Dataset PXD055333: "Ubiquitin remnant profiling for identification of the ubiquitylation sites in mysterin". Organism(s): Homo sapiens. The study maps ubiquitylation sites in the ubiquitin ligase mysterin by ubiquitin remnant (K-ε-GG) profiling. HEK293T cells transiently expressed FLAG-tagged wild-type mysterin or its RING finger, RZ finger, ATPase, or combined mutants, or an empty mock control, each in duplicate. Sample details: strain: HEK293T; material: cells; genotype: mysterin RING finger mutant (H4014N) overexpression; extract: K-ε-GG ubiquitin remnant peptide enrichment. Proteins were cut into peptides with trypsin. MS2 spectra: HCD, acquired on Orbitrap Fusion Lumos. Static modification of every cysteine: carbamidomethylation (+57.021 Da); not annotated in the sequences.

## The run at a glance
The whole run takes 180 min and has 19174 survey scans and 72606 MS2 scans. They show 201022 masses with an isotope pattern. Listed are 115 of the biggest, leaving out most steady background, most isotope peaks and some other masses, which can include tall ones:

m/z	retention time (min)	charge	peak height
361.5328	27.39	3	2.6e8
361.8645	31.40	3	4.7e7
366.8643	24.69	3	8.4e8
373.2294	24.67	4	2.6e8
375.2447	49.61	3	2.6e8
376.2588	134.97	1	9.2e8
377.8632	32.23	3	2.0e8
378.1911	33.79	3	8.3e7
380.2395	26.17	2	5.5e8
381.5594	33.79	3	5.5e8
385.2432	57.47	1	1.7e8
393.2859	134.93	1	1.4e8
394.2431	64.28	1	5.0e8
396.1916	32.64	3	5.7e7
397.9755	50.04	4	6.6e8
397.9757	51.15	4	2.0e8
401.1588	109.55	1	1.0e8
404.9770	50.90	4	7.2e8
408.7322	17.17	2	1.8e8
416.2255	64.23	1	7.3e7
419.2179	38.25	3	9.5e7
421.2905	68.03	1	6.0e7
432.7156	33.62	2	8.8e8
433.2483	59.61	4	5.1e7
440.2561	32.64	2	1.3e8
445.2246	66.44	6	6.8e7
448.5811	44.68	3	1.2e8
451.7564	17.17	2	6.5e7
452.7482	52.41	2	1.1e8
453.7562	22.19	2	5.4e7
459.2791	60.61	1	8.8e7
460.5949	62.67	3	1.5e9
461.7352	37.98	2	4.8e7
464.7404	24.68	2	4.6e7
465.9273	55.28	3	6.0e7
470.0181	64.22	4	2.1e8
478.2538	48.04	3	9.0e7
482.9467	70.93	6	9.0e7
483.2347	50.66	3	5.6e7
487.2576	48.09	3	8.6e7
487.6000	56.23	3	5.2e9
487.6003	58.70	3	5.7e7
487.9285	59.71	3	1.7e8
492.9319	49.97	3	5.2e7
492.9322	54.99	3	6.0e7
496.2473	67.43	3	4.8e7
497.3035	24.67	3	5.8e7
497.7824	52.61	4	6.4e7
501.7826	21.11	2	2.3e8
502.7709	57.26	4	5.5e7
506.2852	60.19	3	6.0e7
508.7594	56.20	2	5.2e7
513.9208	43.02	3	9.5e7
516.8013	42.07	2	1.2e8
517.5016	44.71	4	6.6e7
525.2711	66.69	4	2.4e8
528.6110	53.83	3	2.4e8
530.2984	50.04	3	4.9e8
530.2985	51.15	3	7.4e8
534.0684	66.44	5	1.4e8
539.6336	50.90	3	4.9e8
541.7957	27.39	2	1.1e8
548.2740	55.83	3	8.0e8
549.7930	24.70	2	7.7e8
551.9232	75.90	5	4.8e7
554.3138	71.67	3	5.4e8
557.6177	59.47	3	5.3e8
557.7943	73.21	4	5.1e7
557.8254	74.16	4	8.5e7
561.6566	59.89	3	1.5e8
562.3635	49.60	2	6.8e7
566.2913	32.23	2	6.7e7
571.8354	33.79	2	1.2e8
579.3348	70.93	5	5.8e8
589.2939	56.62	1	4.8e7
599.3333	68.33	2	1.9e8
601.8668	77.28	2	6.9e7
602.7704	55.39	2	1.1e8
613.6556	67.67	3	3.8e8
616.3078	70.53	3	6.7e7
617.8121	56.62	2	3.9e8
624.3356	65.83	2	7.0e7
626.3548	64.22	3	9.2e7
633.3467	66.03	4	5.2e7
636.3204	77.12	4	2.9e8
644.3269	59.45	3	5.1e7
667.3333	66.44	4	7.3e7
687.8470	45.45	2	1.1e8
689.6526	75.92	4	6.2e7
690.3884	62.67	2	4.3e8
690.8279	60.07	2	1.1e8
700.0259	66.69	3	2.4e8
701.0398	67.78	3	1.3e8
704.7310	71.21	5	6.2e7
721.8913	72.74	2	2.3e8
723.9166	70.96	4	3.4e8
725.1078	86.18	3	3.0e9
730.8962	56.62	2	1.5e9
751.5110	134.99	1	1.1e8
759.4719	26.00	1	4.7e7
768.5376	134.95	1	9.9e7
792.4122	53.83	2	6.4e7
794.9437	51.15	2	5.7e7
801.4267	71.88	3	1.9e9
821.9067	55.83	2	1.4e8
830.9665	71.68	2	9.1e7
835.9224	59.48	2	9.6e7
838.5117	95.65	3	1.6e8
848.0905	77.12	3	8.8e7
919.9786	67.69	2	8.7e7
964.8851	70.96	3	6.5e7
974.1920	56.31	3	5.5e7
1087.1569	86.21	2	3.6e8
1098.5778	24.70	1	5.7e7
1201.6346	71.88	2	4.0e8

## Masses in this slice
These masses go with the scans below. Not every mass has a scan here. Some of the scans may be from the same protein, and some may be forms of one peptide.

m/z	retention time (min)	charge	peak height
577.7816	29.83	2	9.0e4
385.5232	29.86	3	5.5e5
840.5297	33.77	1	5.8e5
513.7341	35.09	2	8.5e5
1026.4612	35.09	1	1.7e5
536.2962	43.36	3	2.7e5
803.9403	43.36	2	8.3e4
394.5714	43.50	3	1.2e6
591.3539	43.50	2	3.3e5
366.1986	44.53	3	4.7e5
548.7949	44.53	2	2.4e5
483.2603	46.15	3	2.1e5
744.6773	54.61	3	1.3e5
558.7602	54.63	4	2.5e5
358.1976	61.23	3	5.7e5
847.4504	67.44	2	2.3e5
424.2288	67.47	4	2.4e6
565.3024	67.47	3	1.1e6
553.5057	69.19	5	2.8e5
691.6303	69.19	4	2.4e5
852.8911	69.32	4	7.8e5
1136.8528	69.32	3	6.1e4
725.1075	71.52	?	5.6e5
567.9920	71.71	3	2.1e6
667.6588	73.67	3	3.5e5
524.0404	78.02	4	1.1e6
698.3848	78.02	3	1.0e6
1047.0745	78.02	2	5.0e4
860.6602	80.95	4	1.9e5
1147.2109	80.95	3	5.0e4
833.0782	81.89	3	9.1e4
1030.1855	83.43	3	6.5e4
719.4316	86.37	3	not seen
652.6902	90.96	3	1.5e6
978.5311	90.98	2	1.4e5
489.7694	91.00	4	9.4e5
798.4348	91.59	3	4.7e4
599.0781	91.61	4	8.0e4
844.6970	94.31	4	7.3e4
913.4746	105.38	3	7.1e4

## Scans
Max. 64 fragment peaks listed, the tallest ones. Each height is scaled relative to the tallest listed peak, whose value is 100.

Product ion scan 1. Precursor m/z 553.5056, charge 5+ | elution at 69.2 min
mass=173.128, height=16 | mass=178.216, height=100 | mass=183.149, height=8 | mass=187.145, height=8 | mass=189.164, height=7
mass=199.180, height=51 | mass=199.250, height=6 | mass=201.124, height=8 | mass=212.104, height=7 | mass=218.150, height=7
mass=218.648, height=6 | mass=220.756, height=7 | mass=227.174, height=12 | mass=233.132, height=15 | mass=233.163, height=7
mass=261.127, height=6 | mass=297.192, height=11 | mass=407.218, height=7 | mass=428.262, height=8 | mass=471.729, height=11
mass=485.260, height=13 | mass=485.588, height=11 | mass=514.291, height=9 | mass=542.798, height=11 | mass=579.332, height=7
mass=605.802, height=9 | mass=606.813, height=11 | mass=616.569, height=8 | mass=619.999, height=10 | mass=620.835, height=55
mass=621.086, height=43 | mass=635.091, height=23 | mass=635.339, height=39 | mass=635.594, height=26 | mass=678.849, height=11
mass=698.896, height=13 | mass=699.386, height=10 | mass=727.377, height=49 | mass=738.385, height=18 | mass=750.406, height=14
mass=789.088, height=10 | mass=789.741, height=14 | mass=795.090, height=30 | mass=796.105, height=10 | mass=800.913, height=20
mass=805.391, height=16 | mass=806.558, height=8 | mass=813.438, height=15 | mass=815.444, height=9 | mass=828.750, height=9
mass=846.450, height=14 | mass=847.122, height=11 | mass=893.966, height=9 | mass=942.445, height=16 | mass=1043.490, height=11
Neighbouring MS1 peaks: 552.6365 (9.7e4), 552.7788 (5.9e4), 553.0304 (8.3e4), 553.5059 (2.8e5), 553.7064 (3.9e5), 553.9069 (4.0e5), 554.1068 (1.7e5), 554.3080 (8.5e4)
Annotated peaks: 199.18 a(2) | 201.12 y(2)-NH3 | 212.10 internal-GPG | 218.15 y(2) | 227.17 b(2) | 471.73 y(8)++ | 485.26 y(13)+++ | 635.34 y(11)++ | 678.85 y(12)++ | 727.38 y(13)++ | 738.39 y(19)+++ | 795.09 y(21)+++ | 800.91 y(14)++ | 805.39 y(7) | 846.45 y(23)+++ | 942.45 y(8) | 1043.49 y(9)
Peptide: ILGPGLNK[GG]AGKFPSLLTHNENMVAK [low] / ILGPGLNKAGK[GG]FPSLLTHNENMVAK [very low]
Source protein: Large ribosomal subunit protein uL1 (RPL10A, P62906)

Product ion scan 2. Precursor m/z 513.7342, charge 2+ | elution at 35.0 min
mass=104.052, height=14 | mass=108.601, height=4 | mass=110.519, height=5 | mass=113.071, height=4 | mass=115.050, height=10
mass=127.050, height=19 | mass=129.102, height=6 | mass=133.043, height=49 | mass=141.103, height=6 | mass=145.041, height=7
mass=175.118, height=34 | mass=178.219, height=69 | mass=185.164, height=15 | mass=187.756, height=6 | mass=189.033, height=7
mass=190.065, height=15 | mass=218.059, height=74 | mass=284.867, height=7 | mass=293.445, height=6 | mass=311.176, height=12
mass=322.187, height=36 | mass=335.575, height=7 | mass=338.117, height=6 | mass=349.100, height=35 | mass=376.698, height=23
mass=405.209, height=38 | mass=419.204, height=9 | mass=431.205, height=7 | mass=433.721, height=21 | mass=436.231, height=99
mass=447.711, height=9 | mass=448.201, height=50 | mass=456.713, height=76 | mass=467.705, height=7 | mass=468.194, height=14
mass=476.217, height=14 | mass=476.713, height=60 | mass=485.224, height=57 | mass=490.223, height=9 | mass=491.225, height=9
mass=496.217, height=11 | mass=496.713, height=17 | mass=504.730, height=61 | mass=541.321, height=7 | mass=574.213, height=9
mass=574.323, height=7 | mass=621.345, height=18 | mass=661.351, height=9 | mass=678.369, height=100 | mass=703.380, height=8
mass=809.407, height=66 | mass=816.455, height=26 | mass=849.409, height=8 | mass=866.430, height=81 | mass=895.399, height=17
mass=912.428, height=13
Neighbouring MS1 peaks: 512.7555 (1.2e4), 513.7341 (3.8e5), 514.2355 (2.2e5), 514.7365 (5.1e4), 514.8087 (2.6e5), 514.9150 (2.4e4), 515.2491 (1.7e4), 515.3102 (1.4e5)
Annotated peaks: 104.05 immonium M | 133.04 a(1) | 175.12 y(1) | 190.07 a(2) | 218.06 b(2) | 322.19 y(2) | 349.10 b(3) | 405.21 y(5)++ | 419.20 y(3)-NH3 | 431.21 internal-GMK[GG] | 433.72 y(6)++ | 436.23 y(3) | 504.73 precursor-H2O++ | 574.21 b(4)-NH3 | 661.35 y(4)-NH3 | 678.37 y(4) | 809.41 y(5) | 849.41 y(6)-NH3 | 866.43 y(6)
Peptide: CGMK[GG]NFR [very high]
Source protein: Ubiquitin-conjugating enzyme E2 L3 (UBE2L3, P68036)

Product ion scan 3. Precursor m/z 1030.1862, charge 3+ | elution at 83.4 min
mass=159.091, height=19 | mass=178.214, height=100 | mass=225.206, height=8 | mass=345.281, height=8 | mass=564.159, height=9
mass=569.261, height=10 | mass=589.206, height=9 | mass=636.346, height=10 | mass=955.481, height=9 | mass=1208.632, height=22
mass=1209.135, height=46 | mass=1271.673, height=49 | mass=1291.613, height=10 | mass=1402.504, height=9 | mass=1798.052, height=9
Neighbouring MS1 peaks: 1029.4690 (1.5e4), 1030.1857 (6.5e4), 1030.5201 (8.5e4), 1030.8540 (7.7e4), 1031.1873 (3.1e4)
Annotated peaks: 159.09 immonium W | 636.35 y(11)++ | 1208.63 y(22)++ | 1209.14 y(22)++ M+1 | 1271.67 y(11)
Peptide: GDWSVGAPGGVQEITYTVPADKCGLVIGK[GG] [very low] / GDWSVGAPGGVQEITYTVPADK[GG]CGLVIGK [very low]
Source protein: Far upstream element-binding protein 3 (FUBP3, Q96I24), if the peptide is right

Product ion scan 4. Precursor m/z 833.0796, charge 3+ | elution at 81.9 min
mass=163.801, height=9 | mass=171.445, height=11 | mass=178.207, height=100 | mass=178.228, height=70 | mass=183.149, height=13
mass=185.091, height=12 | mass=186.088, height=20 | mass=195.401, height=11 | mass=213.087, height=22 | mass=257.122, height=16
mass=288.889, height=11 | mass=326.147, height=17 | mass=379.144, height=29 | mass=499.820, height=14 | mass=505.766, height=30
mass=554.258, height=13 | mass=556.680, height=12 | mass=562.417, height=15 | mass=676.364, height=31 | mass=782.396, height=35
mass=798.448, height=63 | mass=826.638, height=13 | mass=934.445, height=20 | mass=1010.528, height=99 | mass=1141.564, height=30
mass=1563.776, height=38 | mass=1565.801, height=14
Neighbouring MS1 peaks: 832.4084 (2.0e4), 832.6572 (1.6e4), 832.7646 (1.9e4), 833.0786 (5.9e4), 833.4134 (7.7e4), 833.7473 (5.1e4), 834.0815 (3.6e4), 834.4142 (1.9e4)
Annotated peaks: 185.09 internal-PS | 186.09 b(2) | 213.09 internal-PD | 257.12 b(3) | 326.15 b(4)-H2O | 379.14 internal-CFA | 505.77 y(8)++ | 676.36 y(11)++ | 782.40 y(13)++ | 798.45 y(6) | 934.45 b(9) | 1010.53 y(8) | 1141.56 y(9) | 1563.78 y(13)
Peptide: ANASICFAVPDPLMPDPSK[GG]QPK [high] / ANASICFAVPDPLMPDPSKQPK[GG] [very low]
Source protein: Interferon-inducible double-stranded RNA-dependent protein kinase activator A (PRKRA, O75569)

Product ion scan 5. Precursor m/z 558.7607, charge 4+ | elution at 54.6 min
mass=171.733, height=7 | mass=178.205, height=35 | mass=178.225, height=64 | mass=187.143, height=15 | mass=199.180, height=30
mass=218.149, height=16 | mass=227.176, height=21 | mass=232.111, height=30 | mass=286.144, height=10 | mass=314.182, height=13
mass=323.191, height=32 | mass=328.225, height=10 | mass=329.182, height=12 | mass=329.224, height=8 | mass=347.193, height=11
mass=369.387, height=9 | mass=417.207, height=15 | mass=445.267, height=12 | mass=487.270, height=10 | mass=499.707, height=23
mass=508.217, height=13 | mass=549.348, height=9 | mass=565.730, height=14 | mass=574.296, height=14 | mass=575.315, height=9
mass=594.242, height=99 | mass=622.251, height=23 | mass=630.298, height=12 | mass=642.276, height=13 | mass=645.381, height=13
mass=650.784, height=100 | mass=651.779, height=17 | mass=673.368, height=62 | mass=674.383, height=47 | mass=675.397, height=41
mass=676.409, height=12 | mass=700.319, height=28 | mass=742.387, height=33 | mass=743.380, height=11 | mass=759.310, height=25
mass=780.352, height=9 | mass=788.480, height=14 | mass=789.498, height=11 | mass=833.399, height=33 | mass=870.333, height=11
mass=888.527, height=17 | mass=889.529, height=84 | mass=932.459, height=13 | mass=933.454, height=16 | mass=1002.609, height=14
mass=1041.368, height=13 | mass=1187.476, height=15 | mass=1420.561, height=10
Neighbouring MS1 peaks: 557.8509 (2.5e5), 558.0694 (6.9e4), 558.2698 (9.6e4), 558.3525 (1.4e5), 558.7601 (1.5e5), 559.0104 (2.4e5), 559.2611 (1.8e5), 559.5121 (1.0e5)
Annotated peaks: 218.15 y(2) | 329.18 y(3)-H2O | 347.19 y(3) | 417.21 b(6)++ | 487.27 b(3) | 499.71 y(8)-NH3++ | 508.22 y(8)++ | 565.73 y(9)++ | 574.30 b(4) | 594.24 y(10)++ | 622.25 y(5) | 642.28 y(11)-NH3++ | 650.78 y(11)++ | 673.37 b(5) | 700.32 y(12)++ | 759.31 y(6) | 833.40 b(6) | 932.46 b(7) | 1187.48 y(10)
Peptide: PK[GG]FSVCVLGDQQHCDEAK [very high]
Source protein: Large ribosomal subunit protein uL1 (RPL10A, P62906)

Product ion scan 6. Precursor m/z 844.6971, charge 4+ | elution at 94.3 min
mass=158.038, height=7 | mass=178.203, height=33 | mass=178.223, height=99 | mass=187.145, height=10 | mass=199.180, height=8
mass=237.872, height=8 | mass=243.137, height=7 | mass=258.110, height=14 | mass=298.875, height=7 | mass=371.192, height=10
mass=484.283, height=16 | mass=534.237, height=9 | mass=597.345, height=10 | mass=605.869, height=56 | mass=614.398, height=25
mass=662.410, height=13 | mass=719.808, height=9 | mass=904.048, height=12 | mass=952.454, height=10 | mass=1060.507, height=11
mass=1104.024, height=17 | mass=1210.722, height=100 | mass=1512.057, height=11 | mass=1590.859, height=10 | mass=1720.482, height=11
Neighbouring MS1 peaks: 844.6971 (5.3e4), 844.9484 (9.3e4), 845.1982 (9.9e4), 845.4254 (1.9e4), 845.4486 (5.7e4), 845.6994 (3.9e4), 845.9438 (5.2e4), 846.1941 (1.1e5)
Annotated peaks: 243.14 internal-EI | 258.11 internal-QE | 371.19 internal-IQE | 534.24 b(10)++ | 597.35 y(11)-NH3++ | 605.87 y(11)++ | 614.40 y(6) | 662.41 y(12)++ | 719.81 b(14)-H2O++ | 904.05 y(16)++ | 1210.72 y(11)
Peptide: NGPGFHNDIDSNSTIQEILIPASK[GG]VGLVIGR [low]
Source protein: Far upstream element-binding protein 3 (FUBP3, Q96I24), if the peptide is right

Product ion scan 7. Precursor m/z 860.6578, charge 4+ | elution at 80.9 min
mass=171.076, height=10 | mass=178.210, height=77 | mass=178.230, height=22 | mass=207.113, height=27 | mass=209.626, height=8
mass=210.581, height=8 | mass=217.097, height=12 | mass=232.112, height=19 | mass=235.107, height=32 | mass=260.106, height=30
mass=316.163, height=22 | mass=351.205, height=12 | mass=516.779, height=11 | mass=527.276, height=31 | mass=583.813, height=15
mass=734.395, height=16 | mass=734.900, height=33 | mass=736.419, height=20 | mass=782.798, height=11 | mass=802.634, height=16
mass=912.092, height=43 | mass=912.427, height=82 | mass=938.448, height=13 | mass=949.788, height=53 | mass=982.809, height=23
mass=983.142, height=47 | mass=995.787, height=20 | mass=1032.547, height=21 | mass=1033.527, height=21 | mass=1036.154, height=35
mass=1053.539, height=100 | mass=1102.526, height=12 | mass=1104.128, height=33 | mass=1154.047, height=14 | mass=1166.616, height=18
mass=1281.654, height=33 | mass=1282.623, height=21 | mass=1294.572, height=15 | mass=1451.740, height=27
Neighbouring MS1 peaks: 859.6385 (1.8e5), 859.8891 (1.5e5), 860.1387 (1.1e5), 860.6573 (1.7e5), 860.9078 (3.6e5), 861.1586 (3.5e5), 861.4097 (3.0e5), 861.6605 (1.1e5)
Annotated peaks: 207.11 a(2) | 217.10 b(2)-H2O | 232.11 internal-VC-CO | 235.11 b(2) | 260.11 internal-VC | 316.16 b(3)-H2O | 527.28 y(9)++ | 583.81 y(10)++ | 912.09 y(23)+++ | 912.43 y(23)+++ M+1 | 949.79 y(24)+++ | 982.81 y(25)+++ | 983.14 y(25)+++ M+1 | 1036.15 y(26)+++ | 1053.54 y(9) | 1166.62 y(10) | 1281.65 y(11)
Peptide: FSVCVLGDQQHCDEAK[GG]AVDIPHMDIEALK [high]
Source protein: Large ribosomal subunit protein uL1 (RPL10A, P62906)

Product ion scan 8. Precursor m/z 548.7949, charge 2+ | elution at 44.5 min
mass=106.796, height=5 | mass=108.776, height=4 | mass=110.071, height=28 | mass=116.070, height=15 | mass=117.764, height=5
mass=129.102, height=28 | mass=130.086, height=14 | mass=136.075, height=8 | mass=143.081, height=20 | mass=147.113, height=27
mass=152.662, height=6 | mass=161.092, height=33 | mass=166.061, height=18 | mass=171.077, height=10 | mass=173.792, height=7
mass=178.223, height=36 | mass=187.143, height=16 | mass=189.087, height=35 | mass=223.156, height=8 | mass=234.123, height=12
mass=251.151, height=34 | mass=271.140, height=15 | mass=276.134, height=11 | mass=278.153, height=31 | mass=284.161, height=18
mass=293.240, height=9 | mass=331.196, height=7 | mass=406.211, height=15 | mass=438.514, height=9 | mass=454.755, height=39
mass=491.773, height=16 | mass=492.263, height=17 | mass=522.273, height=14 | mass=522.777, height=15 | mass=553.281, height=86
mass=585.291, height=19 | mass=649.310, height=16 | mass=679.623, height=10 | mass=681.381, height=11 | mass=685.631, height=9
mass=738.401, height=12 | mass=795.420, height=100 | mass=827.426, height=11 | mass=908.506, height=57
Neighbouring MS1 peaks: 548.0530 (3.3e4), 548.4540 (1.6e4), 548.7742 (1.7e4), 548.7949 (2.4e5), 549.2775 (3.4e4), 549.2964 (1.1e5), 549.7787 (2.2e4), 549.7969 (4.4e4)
Annotated peaks: 129.10 y(1)-H2O | 130.09 y(1)-NH3 | 147.11 y(1) | 161.09 a(2) | 171.08 b(2)-H2O | 189.09 b(2) | 276.13 internal-FQ | 278.15 y(2) | 284.16 b(3)-H2O | 406.21 y(3) | 454.76 y(6)++ | 553.28 y(4) | 649.31 internal-K[GG]FQM | 795.42 y(5) | 908.51 y(6)
Peptide: STIK[GG]FQMK [very high]
Source protein: Large ribosomal subunit protein uL1 (RPL10A, P62906)

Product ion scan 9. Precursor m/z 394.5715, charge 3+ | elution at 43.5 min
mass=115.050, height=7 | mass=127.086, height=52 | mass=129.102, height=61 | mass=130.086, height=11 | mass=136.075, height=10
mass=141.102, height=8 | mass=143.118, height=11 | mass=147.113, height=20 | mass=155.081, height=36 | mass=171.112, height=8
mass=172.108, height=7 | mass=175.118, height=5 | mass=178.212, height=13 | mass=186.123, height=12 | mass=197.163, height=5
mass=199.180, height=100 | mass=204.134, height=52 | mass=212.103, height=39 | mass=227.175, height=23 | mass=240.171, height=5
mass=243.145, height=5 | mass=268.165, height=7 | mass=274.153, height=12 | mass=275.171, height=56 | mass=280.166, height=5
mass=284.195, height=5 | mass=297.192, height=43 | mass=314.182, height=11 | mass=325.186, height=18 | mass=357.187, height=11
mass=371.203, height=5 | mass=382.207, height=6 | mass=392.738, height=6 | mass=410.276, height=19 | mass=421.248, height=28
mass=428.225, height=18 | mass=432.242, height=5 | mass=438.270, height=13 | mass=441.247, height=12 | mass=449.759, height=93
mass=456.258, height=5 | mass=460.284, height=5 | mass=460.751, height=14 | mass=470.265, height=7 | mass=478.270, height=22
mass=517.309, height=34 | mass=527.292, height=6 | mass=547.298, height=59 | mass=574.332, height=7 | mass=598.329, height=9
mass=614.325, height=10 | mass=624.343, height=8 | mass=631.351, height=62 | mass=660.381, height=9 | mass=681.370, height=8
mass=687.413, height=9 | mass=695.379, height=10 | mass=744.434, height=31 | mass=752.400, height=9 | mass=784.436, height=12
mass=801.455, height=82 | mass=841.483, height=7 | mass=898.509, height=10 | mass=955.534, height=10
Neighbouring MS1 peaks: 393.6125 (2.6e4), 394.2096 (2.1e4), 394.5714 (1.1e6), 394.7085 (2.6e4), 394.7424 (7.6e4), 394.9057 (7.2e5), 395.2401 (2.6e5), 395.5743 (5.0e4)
Annotated peaks: 127.09 internal-GP-CO | 129.10 y(1)-H2O | 130.09 y(1)-NH3 | 143.12 internal-LG-CO | 147.11 y(1) | 155.08 internal-GP | 171.11 internal-LG | 186.12 y(2)-H2O | 199.18 a(2) | 204.13 y(2) | 212.10 internal-GPG | 227.18 b(2) | 268.17 internal-LGP | 275.17 y(3) | 284.20 b(3) | 314.18 internal-K[GG]A | 325.19 internal-LGPG | 357.19 internal-NK[GG] | 371.20 internal-K[GG]AG | 382.21 internal-PGLN | 410.28 a(5) | 428.23 internal-NK[GG]A | 438.27 b(5) | 441.25 y(8)-NH3++ | 449.76 y(8)++ | 478.27 y(9)++ | 517.31 y(4) | 527.29 internal-GLNK[GG] | 614.33 y(5)-NH3 | 624.34 internal-PGLNK[GG] | 631.35 y(5) | 695.38 internal-PGLNK[GG]A | 744.43 y(6) | 784.44 y(7)-NH3 | 801.46 y(7) | 898.51 y(8) | 955.53 y(9)
Peptide: ILGPGLNK[GG]AGK [very high]
Source protein: Large ribosomal subunit protein uL1 (RPL10A, P62906)

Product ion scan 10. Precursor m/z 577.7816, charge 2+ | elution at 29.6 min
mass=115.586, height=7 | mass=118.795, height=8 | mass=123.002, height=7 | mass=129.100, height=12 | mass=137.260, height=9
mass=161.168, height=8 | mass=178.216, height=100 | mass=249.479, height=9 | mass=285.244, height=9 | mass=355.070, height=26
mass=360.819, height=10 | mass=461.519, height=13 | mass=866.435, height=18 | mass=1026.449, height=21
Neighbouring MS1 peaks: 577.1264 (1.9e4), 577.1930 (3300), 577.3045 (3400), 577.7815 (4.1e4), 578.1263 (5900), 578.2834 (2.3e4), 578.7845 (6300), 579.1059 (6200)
Annotated peaks: 866.44 y(6) | 1026.45 y(7)
Peptide: KCGMK[GG]NFR [high]
Source protein: Ubiquitin-conjugating enzyme E2 L3 (UBE2L3, P68036)

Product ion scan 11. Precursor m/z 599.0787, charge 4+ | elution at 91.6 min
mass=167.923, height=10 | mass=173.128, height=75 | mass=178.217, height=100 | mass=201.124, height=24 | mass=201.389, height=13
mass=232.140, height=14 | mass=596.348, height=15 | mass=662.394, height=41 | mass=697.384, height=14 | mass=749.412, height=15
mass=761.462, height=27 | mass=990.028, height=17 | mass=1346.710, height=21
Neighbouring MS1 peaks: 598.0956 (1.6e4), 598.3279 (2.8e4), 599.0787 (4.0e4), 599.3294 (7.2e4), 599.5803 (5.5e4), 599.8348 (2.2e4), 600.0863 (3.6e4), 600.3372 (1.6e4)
Annotated peaks: 173.13 a(2) | 201.12 b(2) | 232.14 y(2) | 662.39 y(6) | 761.46 y(7) | 990.03 y(16)++ | 1346.71 y(11)
Peptide: TVITEEFKVPDK[GG]MVGFIIGR [moderate] / TVITEEFK[GG]VPDKMVGFIIGR [very low]
Source protein: Far upstream element-binding protein 3 (FUBP3, Q96I24)

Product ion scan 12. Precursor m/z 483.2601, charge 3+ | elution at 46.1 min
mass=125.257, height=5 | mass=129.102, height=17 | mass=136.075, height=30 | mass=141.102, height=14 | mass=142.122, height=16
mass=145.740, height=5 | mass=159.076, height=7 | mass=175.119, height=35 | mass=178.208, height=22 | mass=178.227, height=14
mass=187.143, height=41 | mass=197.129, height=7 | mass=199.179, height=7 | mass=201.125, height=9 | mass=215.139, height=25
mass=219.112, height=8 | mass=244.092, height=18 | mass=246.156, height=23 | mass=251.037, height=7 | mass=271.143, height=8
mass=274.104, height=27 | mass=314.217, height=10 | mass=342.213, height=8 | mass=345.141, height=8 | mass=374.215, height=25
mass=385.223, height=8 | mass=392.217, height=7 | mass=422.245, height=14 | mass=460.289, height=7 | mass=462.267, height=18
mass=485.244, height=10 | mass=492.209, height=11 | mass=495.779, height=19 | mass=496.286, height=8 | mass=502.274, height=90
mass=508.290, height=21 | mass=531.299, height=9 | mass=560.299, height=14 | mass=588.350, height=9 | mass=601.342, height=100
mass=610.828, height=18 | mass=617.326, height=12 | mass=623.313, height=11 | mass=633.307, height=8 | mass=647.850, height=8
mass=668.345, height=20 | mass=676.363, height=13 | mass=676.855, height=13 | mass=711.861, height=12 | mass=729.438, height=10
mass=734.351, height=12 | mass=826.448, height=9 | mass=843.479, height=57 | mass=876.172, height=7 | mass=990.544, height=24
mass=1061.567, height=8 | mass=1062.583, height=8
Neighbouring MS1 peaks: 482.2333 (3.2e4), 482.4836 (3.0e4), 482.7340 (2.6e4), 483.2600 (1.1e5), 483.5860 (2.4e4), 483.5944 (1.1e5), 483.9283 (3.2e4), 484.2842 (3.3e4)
Annotated peaks: 159.08 internal-TG | 175.12 y(1) | 187.14 a(2) | 197.13 b(2)-H2O | 215.14 b(2) | 219.11 internal-AF | 244.09 internal-GDA | 246.16 y(2) | 274.10 internal-TGD | 314.22 internal-K[GG]V-CO | 342.21 internal-K[GG]V | 345.14 internal-TGDA | 374.22 y(3) | 422.25 y(6)++ | 485.24 y(4)-NH3 | 495.78 y(7)++ | 502.27 y(4) | 531.30 y(8)++ | 601.34 y(5) | 617.33 y(10)++ | 826.45 y(6)-NH3 | 843.48 y(6) | 990.54 y(7) | 1061.57 y(8)
Peptide: ITGDAFK[GG]VQQAR [very high]
Source protein: Far upstream element-binding protein 3 (FUBP3, Q96I24)

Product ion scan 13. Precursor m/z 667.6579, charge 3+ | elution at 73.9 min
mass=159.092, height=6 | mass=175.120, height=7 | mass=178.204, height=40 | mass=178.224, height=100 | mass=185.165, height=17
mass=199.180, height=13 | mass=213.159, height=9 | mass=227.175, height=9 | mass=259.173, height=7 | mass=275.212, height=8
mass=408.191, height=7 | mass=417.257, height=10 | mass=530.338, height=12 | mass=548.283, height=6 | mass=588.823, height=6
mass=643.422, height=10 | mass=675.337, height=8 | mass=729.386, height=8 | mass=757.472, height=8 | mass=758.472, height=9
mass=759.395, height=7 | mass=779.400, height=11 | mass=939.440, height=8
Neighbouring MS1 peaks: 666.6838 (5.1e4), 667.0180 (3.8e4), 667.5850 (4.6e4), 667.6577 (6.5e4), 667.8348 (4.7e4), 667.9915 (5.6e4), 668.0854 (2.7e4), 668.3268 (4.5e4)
Annotated peaks: 175.12 y(1) | 417.26 y(2) | 530.34 y(3) | 643.42 y(4) | 675.34 y(10)++ | 757.47 y(5)
Peptide: IPFYMSTDCENLLK[GG]R [high]
Source protein: MAP/microtubule affinity-regulating kinase 3 (MARK3, P27448)

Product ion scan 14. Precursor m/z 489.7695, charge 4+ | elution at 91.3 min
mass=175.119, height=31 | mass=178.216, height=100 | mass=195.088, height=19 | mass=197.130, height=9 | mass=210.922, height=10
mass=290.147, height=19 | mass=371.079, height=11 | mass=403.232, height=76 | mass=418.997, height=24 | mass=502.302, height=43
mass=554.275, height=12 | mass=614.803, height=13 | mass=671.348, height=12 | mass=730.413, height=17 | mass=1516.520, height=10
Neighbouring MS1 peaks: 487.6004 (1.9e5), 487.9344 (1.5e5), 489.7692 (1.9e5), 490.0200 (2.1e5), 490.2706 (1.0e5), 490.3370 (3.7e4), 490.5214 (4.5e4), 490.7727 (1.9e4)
Annotated peaks: 175.12 y(1) | 195.09 b(2) | 290.15 y(2) | 403.23 y(3) | 502.30 y(4) | 554.28 b(5)-H2O | 671.35 b(11)++ | 730.41 y(6)
Peptide: GHYTIGK[GG]EIIDLVLDR [high]
Source protein: Tubulin alpha-1A chain (TUBA1A, Q71U36) (or a close relative)

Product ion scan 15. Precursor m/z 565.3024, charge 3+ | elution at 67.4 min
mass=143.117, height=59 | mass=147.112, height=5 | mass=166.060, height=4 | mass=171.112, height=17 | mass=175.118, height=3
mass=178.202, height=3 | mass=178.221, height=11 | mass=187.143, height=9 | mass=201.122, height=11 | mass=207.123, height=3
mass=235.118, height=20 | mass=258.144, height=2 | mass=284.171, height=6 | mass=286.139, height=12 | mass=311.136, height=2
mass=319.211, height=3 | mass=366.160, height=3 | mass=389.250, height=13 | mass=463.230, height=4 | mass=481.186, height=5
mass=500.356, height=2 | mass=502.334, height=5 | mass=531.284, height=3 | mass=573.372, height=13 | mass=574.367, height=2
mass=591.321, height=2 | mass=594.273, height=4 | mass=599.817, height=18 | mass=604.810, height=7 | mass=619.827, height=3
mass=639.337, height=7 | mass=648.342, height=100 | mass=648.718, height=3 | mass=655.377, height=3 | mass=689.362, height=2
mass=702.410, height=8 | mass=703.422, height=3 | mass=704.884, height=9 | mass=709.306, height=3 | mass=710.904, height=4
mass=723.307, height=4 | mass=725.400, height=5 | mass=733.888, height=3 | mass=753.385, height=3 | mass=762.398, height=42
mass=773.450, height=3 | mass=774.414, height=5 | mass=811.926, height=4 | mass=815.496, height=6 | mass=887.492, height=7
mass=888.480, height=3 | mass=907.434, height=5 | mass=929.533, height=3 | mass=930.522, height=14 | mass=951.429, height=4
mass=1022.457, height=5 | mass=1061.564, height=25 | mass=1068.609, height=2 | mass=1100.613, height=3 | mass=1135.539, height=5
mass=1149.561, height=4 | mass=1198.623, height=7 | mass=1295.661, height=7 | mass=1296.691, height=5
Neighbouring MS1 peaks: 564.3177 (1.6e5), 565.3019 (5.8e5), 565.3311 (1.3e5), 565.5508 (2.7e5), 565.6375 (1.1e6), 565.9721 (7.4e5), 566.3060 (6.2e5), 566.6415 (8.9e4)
Annotated peaks: 143.12 a(2) | 147.11 y(1) | 171.11 b(2) | 207.12 internal-PH-CO | 235.12 internal-PH | 258.14 a(3) | 286.14 b(3) | 366.16 internal-PHM | 389.25 y(2) | 463.23 internal-DIPH | 481.19 internal-PHMD | 502.33 y(3) | 531.28 y(8)++ | 573.37 y(4) | 594.27 internal-PHMDI | 599.82 y(9)++ | 639.34 y(10)-H2O++ | 648.34 y(10)++ | 702.41 y(5) | 704.88 y(11)++ | 723.31 internal-PHMDIE | 753.39 y(12)-H2O++ | 762.40 y(12)++ | 811.93 y(13)++ | 815.50 y(6) | 930.52 y(7) | 1061.56 y(8) | 1198.62 y(9) | 1295.66 y(10)
Peptide: AVDIPHMDIEALK[GG]K [high] / AVDIPHMDIEALKK[GG] [very low]
Source protein: Large ribosomal subunit protein uL1 (RPL10A, P62906)

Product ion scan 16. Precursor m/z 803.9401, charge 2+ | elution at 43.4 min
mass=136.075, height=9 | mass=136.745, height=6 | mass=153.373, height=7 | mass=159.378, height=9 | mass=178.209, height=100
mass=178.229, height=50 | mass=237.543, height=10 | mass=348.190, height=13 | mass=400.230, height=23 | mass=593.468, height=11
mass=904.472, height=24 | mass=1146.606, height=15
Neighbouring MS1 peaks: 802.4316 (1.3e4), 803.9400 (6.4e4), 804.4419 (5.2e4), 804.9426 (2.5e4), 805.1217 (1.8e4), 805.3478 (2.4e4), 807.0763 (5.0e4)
Annotated peaks: 136.08 immonium Y | 348.19 b(3) | 400.23 y(3) | 904.47 y(8) | 1146.61 y(9)
Peptide: ALYIK[GG]STMGKPQR [high]
Source protein: Large ribosomal subunit protein uL1 (RPL10A, P62906)

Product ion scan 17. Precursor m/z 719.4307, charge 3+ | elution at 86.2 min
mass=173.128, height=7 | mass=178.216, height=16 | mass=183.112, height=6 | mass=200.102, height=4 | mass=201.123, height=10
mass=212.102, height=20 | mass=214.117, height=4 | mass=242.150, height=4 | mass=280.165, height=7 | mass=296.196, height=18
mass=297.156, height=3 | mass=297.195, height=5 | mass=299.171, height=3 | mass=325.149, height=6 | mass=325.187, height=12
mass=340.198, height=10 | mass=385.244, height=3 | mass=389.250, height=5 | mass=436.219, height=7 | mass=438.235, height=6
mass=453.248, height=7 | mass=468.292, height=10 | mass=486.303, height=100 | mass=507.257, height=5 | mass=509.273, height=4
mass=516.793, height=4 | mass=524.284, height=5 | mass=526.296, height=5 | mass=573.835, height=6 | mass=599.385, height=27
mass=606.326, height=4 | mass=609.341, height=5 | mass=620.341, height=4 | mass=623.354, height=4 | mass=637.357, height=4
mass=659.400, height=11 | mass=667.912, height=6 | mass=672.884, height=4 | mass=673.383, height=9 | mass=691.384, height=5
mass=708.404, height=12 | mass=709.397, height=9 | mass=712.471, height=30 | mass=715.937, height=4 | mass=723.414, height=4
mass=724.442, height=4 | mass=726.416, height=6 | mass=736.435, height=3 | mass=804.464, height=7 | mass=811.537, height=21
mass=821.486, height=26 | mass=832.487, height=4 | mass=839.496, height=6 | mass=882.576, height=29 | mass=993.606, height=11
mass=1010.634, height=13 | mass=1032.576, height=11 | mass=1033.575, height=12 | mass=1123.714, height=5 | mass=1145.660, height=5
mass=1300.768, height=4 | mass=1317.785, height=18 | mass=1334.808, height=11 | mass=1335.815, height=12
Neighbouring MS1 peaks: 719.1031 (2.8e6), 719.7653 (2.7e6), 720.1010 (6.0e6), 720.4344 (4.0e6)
Annotated peaks: 325.19 b(4) | 453.25 b(6) | 623.35 b(8) | 659.40 y(6) | 736.44 b(9) | 804.46 b(17)++ | 1145.66 y(10)-NH3
Peptide: AGPVAGGLLSPARLYAIAAKEK with an M+3 precursor [low]
Source protein: Leucine-rich PPR motif-containing protein, mitochondrial (LRPPRC, P42704), if the peptide is right

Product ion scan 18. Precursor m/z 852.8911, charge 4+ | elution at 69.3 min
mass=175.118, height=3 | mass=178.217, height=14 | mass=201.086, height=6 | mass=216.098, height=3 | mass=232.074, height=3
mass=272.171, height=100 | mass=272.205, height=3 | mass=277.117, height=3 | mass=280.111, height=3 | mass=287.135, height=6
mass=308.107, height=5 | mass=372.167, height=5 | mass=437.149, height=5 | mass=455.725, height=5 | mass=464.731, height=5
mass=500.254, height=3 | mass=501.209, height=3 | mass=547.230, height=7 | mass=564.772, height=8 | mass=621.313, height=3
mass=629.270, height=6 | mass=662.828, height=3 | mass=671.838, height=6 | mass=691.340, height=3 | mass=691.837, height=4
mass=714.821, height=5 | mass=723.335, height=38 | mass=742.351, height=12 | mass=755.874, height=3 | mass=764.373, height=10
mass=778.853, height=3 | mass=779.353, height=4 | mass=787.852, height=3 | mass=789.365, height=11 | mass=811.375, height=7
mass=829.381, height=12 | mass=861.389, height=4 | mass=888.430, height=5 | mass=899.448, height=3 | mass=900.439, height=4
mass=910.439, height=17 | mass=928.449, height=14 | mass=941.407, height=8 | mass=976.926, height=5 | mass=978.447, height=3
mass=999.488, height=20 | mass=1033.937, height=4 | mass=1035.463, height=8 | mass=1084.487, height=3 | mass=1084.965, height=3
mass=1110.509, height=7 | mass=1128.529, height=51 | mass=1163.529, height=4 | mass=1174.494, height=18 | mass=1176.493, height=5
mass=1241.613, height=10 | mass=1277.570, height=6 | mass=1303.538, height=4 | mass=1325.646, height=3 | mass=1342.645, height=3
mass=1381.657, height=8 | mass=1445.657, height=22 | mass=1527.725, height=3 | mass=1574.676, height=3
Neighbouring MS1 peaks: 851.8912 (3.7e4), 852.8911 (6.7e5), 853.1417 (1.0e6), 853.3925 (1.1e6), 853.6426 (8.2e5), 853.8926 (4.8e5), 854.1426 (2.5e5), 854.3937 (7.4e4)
Annotated peaks: 175.12 y(1) | 201.09 internal-AE | 216.10 internal-TN | 232.07 internal-AC | 272.17 y(2) | 277.12 internal-FE | 280.11 internal-CF-CO | 287.14 internal-TNA | 308.11 internal-CF | 372.17 b(3) | 437.15 internal-CFE | 455.73 b(8)-H2O++ | 464.73 b(8)++ | 500.25 b(9)++ | 501.21 b(4) | 547.23 y(4) | 564.77 b(10)++ | 621.31 b(11)++ | 629.27 b(5) | 662.83 b(12)-H2O++ | 671.84 b(12)++ | 714.82 y(11)-NH3++ | 723.34 y(11)++ | 742.35 b(6) | 755.87 b(14)-NH3++ | 764.37 b(14)++ | 778.85 y(12)-H2O++ | 779.35 y(12)-NH3++ | 787.85 y(12)++ | 789.37 y(5) | 811.38 b(7)-H2O | 829.38 b(7) | 861.39 y(13)++ | 888.43 y(6) | 910.44 b(8)-H2O | 928.45 b(8) | 941.41 y(14)++ | 976.93 y(15)++ | 999.49 b(9) | 1033.94 y(16)++ | 1035.46 y(7) | 1110.51 b(10)-H2O | 1128.53 b(10) | 1163.53 y(8) | 1241.61 b(11) | 1277.57 y(9) | 1325.65 b(12)-NH3 | 1342.65 b(12) | 1381.66 y(23)-H2O++ | 1445.66 y(11) | 1527.73 b(14)
Peptide: AYHEQLSVAEITNACFEPANQM[Oxidation]VK[GG]CDPR [very high]
Source protein: Tubulin alpha-1A chain (TUBA1A, Q71U36) (or a close relative)

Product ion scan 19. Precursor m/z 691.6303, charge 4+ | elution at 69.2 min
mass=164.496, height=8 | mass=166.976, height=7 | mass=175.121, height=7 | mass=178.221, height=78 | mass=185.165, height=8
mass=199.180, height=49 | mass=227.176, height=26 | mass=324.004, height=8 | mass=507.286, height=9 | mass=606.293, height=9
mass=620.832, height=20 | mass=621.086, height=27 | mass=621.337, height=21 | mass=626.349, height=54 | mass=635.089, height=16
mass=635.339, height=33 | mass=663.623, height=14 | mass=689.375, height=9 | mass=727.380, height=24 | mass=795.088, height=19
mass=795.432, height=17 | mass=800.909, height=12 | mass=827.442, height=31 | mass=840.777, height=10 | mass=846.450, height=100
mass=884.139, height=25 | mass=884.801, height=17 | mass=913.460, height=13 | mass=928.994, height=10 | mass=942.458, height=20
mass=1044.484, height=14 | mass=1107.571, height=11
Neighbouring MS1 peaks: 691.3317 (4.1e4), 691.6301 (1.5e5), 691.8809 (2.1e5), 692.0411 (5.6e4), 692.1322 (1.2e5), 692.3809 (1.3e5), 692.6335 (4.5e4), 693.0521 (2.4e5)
Annotated peaks: 199.18 a(2) | 227.18 b(2) | 620.83 y(22)++++ | 621.09 y(22)++++ M+1 | 621.34 y(22)++++ M+2 | 635.09 y(23)++++ | 635.34 y(11)++ | 727.38 y(13)++ | 795.09 y(21)+++ | 800.91 y(14)++ | 827.44 y(22)+++ | 846.45 y(23)+++ | 884.14 y(24)+++ | 928.99 y(17)++ | 942.46 y(8)
Peptide: ILGPGLNK[GG]AGKFPSLLTHNENMVAK [moderate] / ILGPGLNKAGK[GG]FPSLLTHNENMVAK [very low]
Source protein: Large ribosomal subunit protein uL1 (RPL10A, P62906)

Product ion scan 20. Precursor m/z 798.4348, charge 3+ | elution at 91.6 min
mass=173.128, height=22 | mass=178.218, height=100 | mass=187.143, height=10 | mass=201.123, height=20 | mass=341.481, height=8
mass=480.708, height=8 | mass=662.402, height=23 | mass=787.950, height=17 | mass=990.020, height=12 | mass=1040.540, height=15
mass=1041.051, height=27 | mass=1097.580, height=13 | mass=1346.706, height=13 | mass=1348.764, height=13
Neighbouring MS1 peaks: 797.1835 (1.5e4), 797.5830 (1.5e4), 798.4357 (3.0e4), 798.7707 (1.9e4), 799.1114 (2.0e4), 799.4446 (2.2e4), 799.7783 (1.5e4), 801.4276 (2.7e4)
Annotated peaks: 173.13 a(2) | 201.12 b(2) | 662.40 y(6) | 990.02 y(16)++ | 1040.54 y(17)++ | 1041.05 y(17)++ M+1 | 1346.71 y(11)
Peptide: TVITEEFKVPDK[GG]MVGFIIGR [high]
Source protein: Far upstream element-binding protein 3 (FUBP3, Q96I24)

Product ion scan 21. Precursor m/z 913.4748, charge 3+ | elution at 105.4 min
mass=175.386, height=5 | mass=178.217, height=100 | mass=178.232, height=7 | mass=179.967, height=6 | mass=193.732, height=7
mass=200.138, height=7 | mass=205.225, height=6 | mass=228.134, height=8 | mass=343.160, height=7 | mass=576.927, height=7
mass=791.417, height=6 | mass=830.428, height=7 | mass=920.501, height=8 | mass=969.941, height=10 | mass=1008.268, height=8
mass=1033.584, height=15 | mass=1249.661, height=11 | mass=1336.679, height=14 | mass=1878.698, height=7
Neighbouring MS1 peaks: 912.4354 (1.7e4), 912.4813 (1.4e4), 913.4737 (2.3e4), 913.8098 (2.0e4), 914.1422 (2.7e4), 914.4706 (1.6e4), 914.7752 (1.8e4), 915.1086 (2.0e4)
Annotated peaks: 200.14 a(2) | 228.13 b(2) | 343.16 b(3) | 920.50 y(8) | 1033.58 y(9) | 1249.66 y(11) | 1336.68 y(12)
Peptide: NLDFQK[GG]TVQLTSSELESTLETLK [high]
Source protein: Leucine-rich PPR motif-containing protein, mitochondrial (LRPPRC, P42704)

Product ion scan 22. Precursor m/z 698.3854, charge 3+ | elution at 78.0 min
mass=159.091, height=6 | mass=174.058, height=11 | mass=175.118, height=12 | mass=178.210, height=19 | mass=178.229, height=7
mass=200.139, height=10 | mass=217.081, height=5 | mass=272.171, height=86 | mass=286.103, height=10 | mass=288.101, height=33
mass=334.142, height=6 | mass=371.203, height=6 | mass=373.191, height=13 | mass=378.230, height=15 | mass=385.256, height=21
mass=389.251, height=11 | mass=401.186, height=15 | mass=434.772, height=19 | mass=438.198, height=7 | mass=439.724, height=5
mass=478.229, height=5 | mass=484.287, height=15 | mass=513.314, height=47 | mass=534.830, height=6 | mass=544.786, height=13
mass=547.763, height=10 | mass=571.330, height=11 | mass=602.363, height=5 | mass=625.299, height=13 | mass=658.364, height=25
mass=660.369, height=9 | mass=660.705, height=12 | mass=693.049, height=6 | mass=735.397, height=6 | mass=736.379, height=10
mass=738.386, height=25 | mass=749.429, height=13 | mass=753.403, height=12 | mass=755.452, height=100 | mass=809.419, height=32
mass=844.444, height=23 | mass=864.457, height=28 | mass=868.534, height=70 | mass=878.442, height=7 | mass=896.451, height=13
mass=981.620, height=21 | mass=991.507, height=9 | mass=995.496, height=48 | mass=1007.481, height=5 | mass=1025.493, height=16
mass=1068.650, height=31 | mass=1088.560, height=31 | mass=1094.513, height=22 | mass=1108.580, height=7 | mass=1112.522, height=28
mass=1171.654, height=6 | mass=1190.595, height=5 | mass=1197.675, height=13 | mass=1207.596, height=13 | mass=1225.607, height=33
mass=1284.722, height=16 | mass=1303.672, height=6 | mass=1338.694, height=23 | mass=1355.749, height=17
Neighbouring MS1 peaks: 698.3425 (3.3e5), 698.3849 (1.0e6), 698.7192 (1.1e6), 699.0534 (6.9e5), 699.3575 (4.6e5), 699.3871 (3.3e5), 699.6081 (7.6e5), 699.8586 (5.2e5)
Annotated peaks: 175.12 y(1) | 217.08 internal-SE | 272.17 y(2) | 334.14 internal-DAF | 371.20 internal-K[GG]Q | 378.23 y(5)++ | 385.26 y(3) | 434.77 y(6)++ | 439.72 b(8)-H2O++ | 478.23 b(4) | 484.29 internal-IK[GG]Q | 513.31 y(4) | 534.83 y(8)++ | 547.76 b(10)-H2O++ | 625.30 b(5) | 738.39 b(6) | 755.45 y(5) | 809.42 b(7) | 868.53 y(6) | 878.44 b(8)-H2O | 896.45 b(8) | 981.62 y(7) | 1007.48 b(9)-H2O | 1025.49 b(9) | 1068.65 y(8) | 1094.51 b(10)-H2O | 1112.52 b(10) | 1207.60 b(11)-H2O | 1225.61 b(11) | 1284.72 y(10) | 1338.69 b(12)
Peptide: KYDAFLASESLIK[GG]QIPR [very high]
Source protein: Large ribosomal subunit protein uL1 (RPL10A, P62906)

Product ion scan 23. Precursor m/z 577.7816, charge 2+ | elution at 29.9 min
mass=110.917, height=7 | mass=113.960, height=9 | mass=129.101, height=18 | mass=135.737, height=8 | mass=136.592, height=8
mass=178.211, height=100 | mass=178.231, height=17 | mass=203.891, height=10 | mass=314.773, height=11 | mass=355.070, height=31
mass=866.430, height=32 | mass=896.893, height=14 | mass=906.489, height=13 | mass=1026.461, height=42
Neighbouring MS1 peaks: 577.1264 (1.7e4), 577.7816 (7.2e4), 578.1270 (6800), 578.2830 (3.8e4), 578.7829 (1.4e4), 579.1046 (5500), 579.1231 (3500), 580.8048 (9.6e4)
Annotated peaks: 866.43 y(6) | 1026.46 y(7)
Peptide: KCGMK[GG]NFR [high]
Source protein: Ubiquitin-conjugating enzyme E2 L3 (UBE2L3, P68036)

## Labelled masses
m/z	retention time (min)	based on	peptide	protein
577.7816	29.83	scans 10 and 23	KCGMK[GG]NFR	UBE2L3
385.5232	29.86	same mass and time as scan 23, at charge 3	KCGMK[GG]NFR	UBE2L3
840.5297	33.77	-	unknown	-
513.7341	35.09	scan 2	CGMK[GG]NFR	UBE2L3
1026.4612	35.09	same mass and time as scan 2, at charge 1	CGMK[GG]NFR	UBE2L3
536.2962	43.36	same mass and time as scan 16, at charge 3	ALYIK[GG]STMGKPQR	RPL10A
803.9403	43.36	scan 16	ALYIK[GG]STMGKPQR	RPL10A
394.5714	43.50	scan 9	ILGPGLNK[GG]AGK	RPL10A
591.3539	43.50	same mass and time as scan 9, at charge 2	ILGPGLNK[GG]AGK	RPL10A
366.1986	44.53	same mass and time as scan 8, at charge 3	STIK[GG]FQMK	RPL10A
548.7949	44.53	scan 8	STIK[GG]FQMK	RPL10A
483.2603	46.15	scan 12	ITGDAFK[GG]VQQAR	FUBP3
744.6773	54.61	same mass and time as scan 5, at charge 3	PK[GG]FSVCVLGDQQHCDEAK	RPL10A
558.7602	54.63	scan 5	PK[GG]FSVCVLGDQQHCDEAK	RPL10A
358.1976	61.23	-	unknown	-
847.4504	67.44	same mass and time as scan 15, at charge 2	AVDIPHMDIEALK[GG]K (site uncertain)	RPL10A
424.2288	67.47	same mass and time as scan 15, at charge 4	AVDIPHMDIEALK[GG]K (site uncertain)	RPL10A
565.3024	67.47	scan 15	AVDIPHMDIEALK[GG]K (site uncertain)	RPL10A
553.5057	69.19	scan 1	ILGPGLNK[GG]AGKFPSLLTHNENMVAK (site uncertain)	RPL10A
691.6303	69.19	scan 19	ILGPGLNK[GG]AGKFPSLLTHNENMVAK (site uncertain)	RPL10A
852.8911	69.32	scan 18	AYHEQLSVAEITNACFEPANQM[Oxidation]VK[GG]CDPR	TUBA1A (or a close relative)
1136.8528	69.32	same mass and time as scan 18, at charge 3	AYHEQLSVAEITNACFEPANQM[Oxidation]VK[GG]CDPR	TUBA1A (or a close relative)
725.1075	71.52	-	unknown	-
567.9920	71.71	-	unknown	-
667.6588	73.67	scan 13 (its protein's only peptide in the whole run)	IPFYMSTDCENLLK[GG]R	MARK3 (rests on one peptide)
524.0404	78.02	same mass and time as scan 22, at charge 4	KYDAFLASESLIK[GG]QIPR	RPL10A
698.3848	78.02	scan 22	KYDAFLASESLIK[GG]QIPR	RPL10A
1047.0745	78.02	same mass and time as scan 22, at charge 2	KYDAFLASESLIK[GG]QIPR	RPL10A
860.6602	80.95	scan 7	FSVCVLGDQQHCDEAK[GG]AVDIPHMDIEALK	RPL10A
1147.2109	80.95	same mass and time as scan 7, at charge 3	FSVCVLGDQQHCDEAK[GG]AVDIPHMDIEALK	RPL10A
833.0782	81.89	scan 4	ANASICFAVPDPLMPDPSK[GG]QPK (site uncertain)	PRKRA
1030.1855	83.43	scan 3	GDWSVGAPGGVQEITYTVPADKCGLVIGK[GG] (only a guess)	FUBP3, if the peptide is right
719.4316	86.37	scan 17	AGPVAGGLLSPARLYAIAAKEK with an M+3 precursor (uncertain)	LRPPRC, if the peptide is right
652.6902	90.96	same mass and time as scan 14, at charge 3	GHYTIGK[GG]EIIDLVLDR	TUBA1A (or a close relative)
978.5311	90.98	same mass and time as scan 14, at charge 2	GHYTIGK[GG]EIIDLVLDR	TUBA1A (or a close relative)
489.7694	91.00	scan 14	GHYTIGK[GG]EIIDLVLDR	TUBA1A (or a close relative)
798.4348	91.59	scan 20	TVITEEFKVPDK[GG]MVGFIIGR	FUBP3
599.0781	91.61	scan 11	TVITEEFKVPDK[GG]MVGFIIGR (site uncertain)	FUBP3
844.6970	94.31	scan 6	NGPGFHNDIDSNSTIQEILIPASK[GG]VGLVIGR (uncertain)	FUBP3, if the peptide is right
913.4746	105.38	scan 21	NLDFQK[GG]TVQLTSSELESTLETLK	LRPPRC

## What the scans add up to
- Scans 1, 5, 7, 8, 9, 15, 16, 19 and 22: 8 peptides of Large ribosomal subunit protein uL1 (RPL10A, P62906). These scans cover residues 61-92, 106-147, 153-160 and 203-215 of its 217 residues.
- Scans 2, 10 and 23: 2 peptides of Ubiquitin-conjugating enzyme E2 L3 (UBE2L3, P68036). These scans cover residues 16-23 of its 154 residues.
- Scans 11, 12 and 20: 2 peptides of Far upstream element-binding protein 3 (FUBP3, Q96I24). These scans cover residues 76-95 and 214-225 of its 572 residues. Scans 3 and 6 may belong here too.
- Scans 14 and 18: 2 peptides of Tubulin alpha-1A chain (TUBA1A, Q71U36). These scans cover residues 106-121 and 281-308 of its 451 residues. Each could also come from a close relative.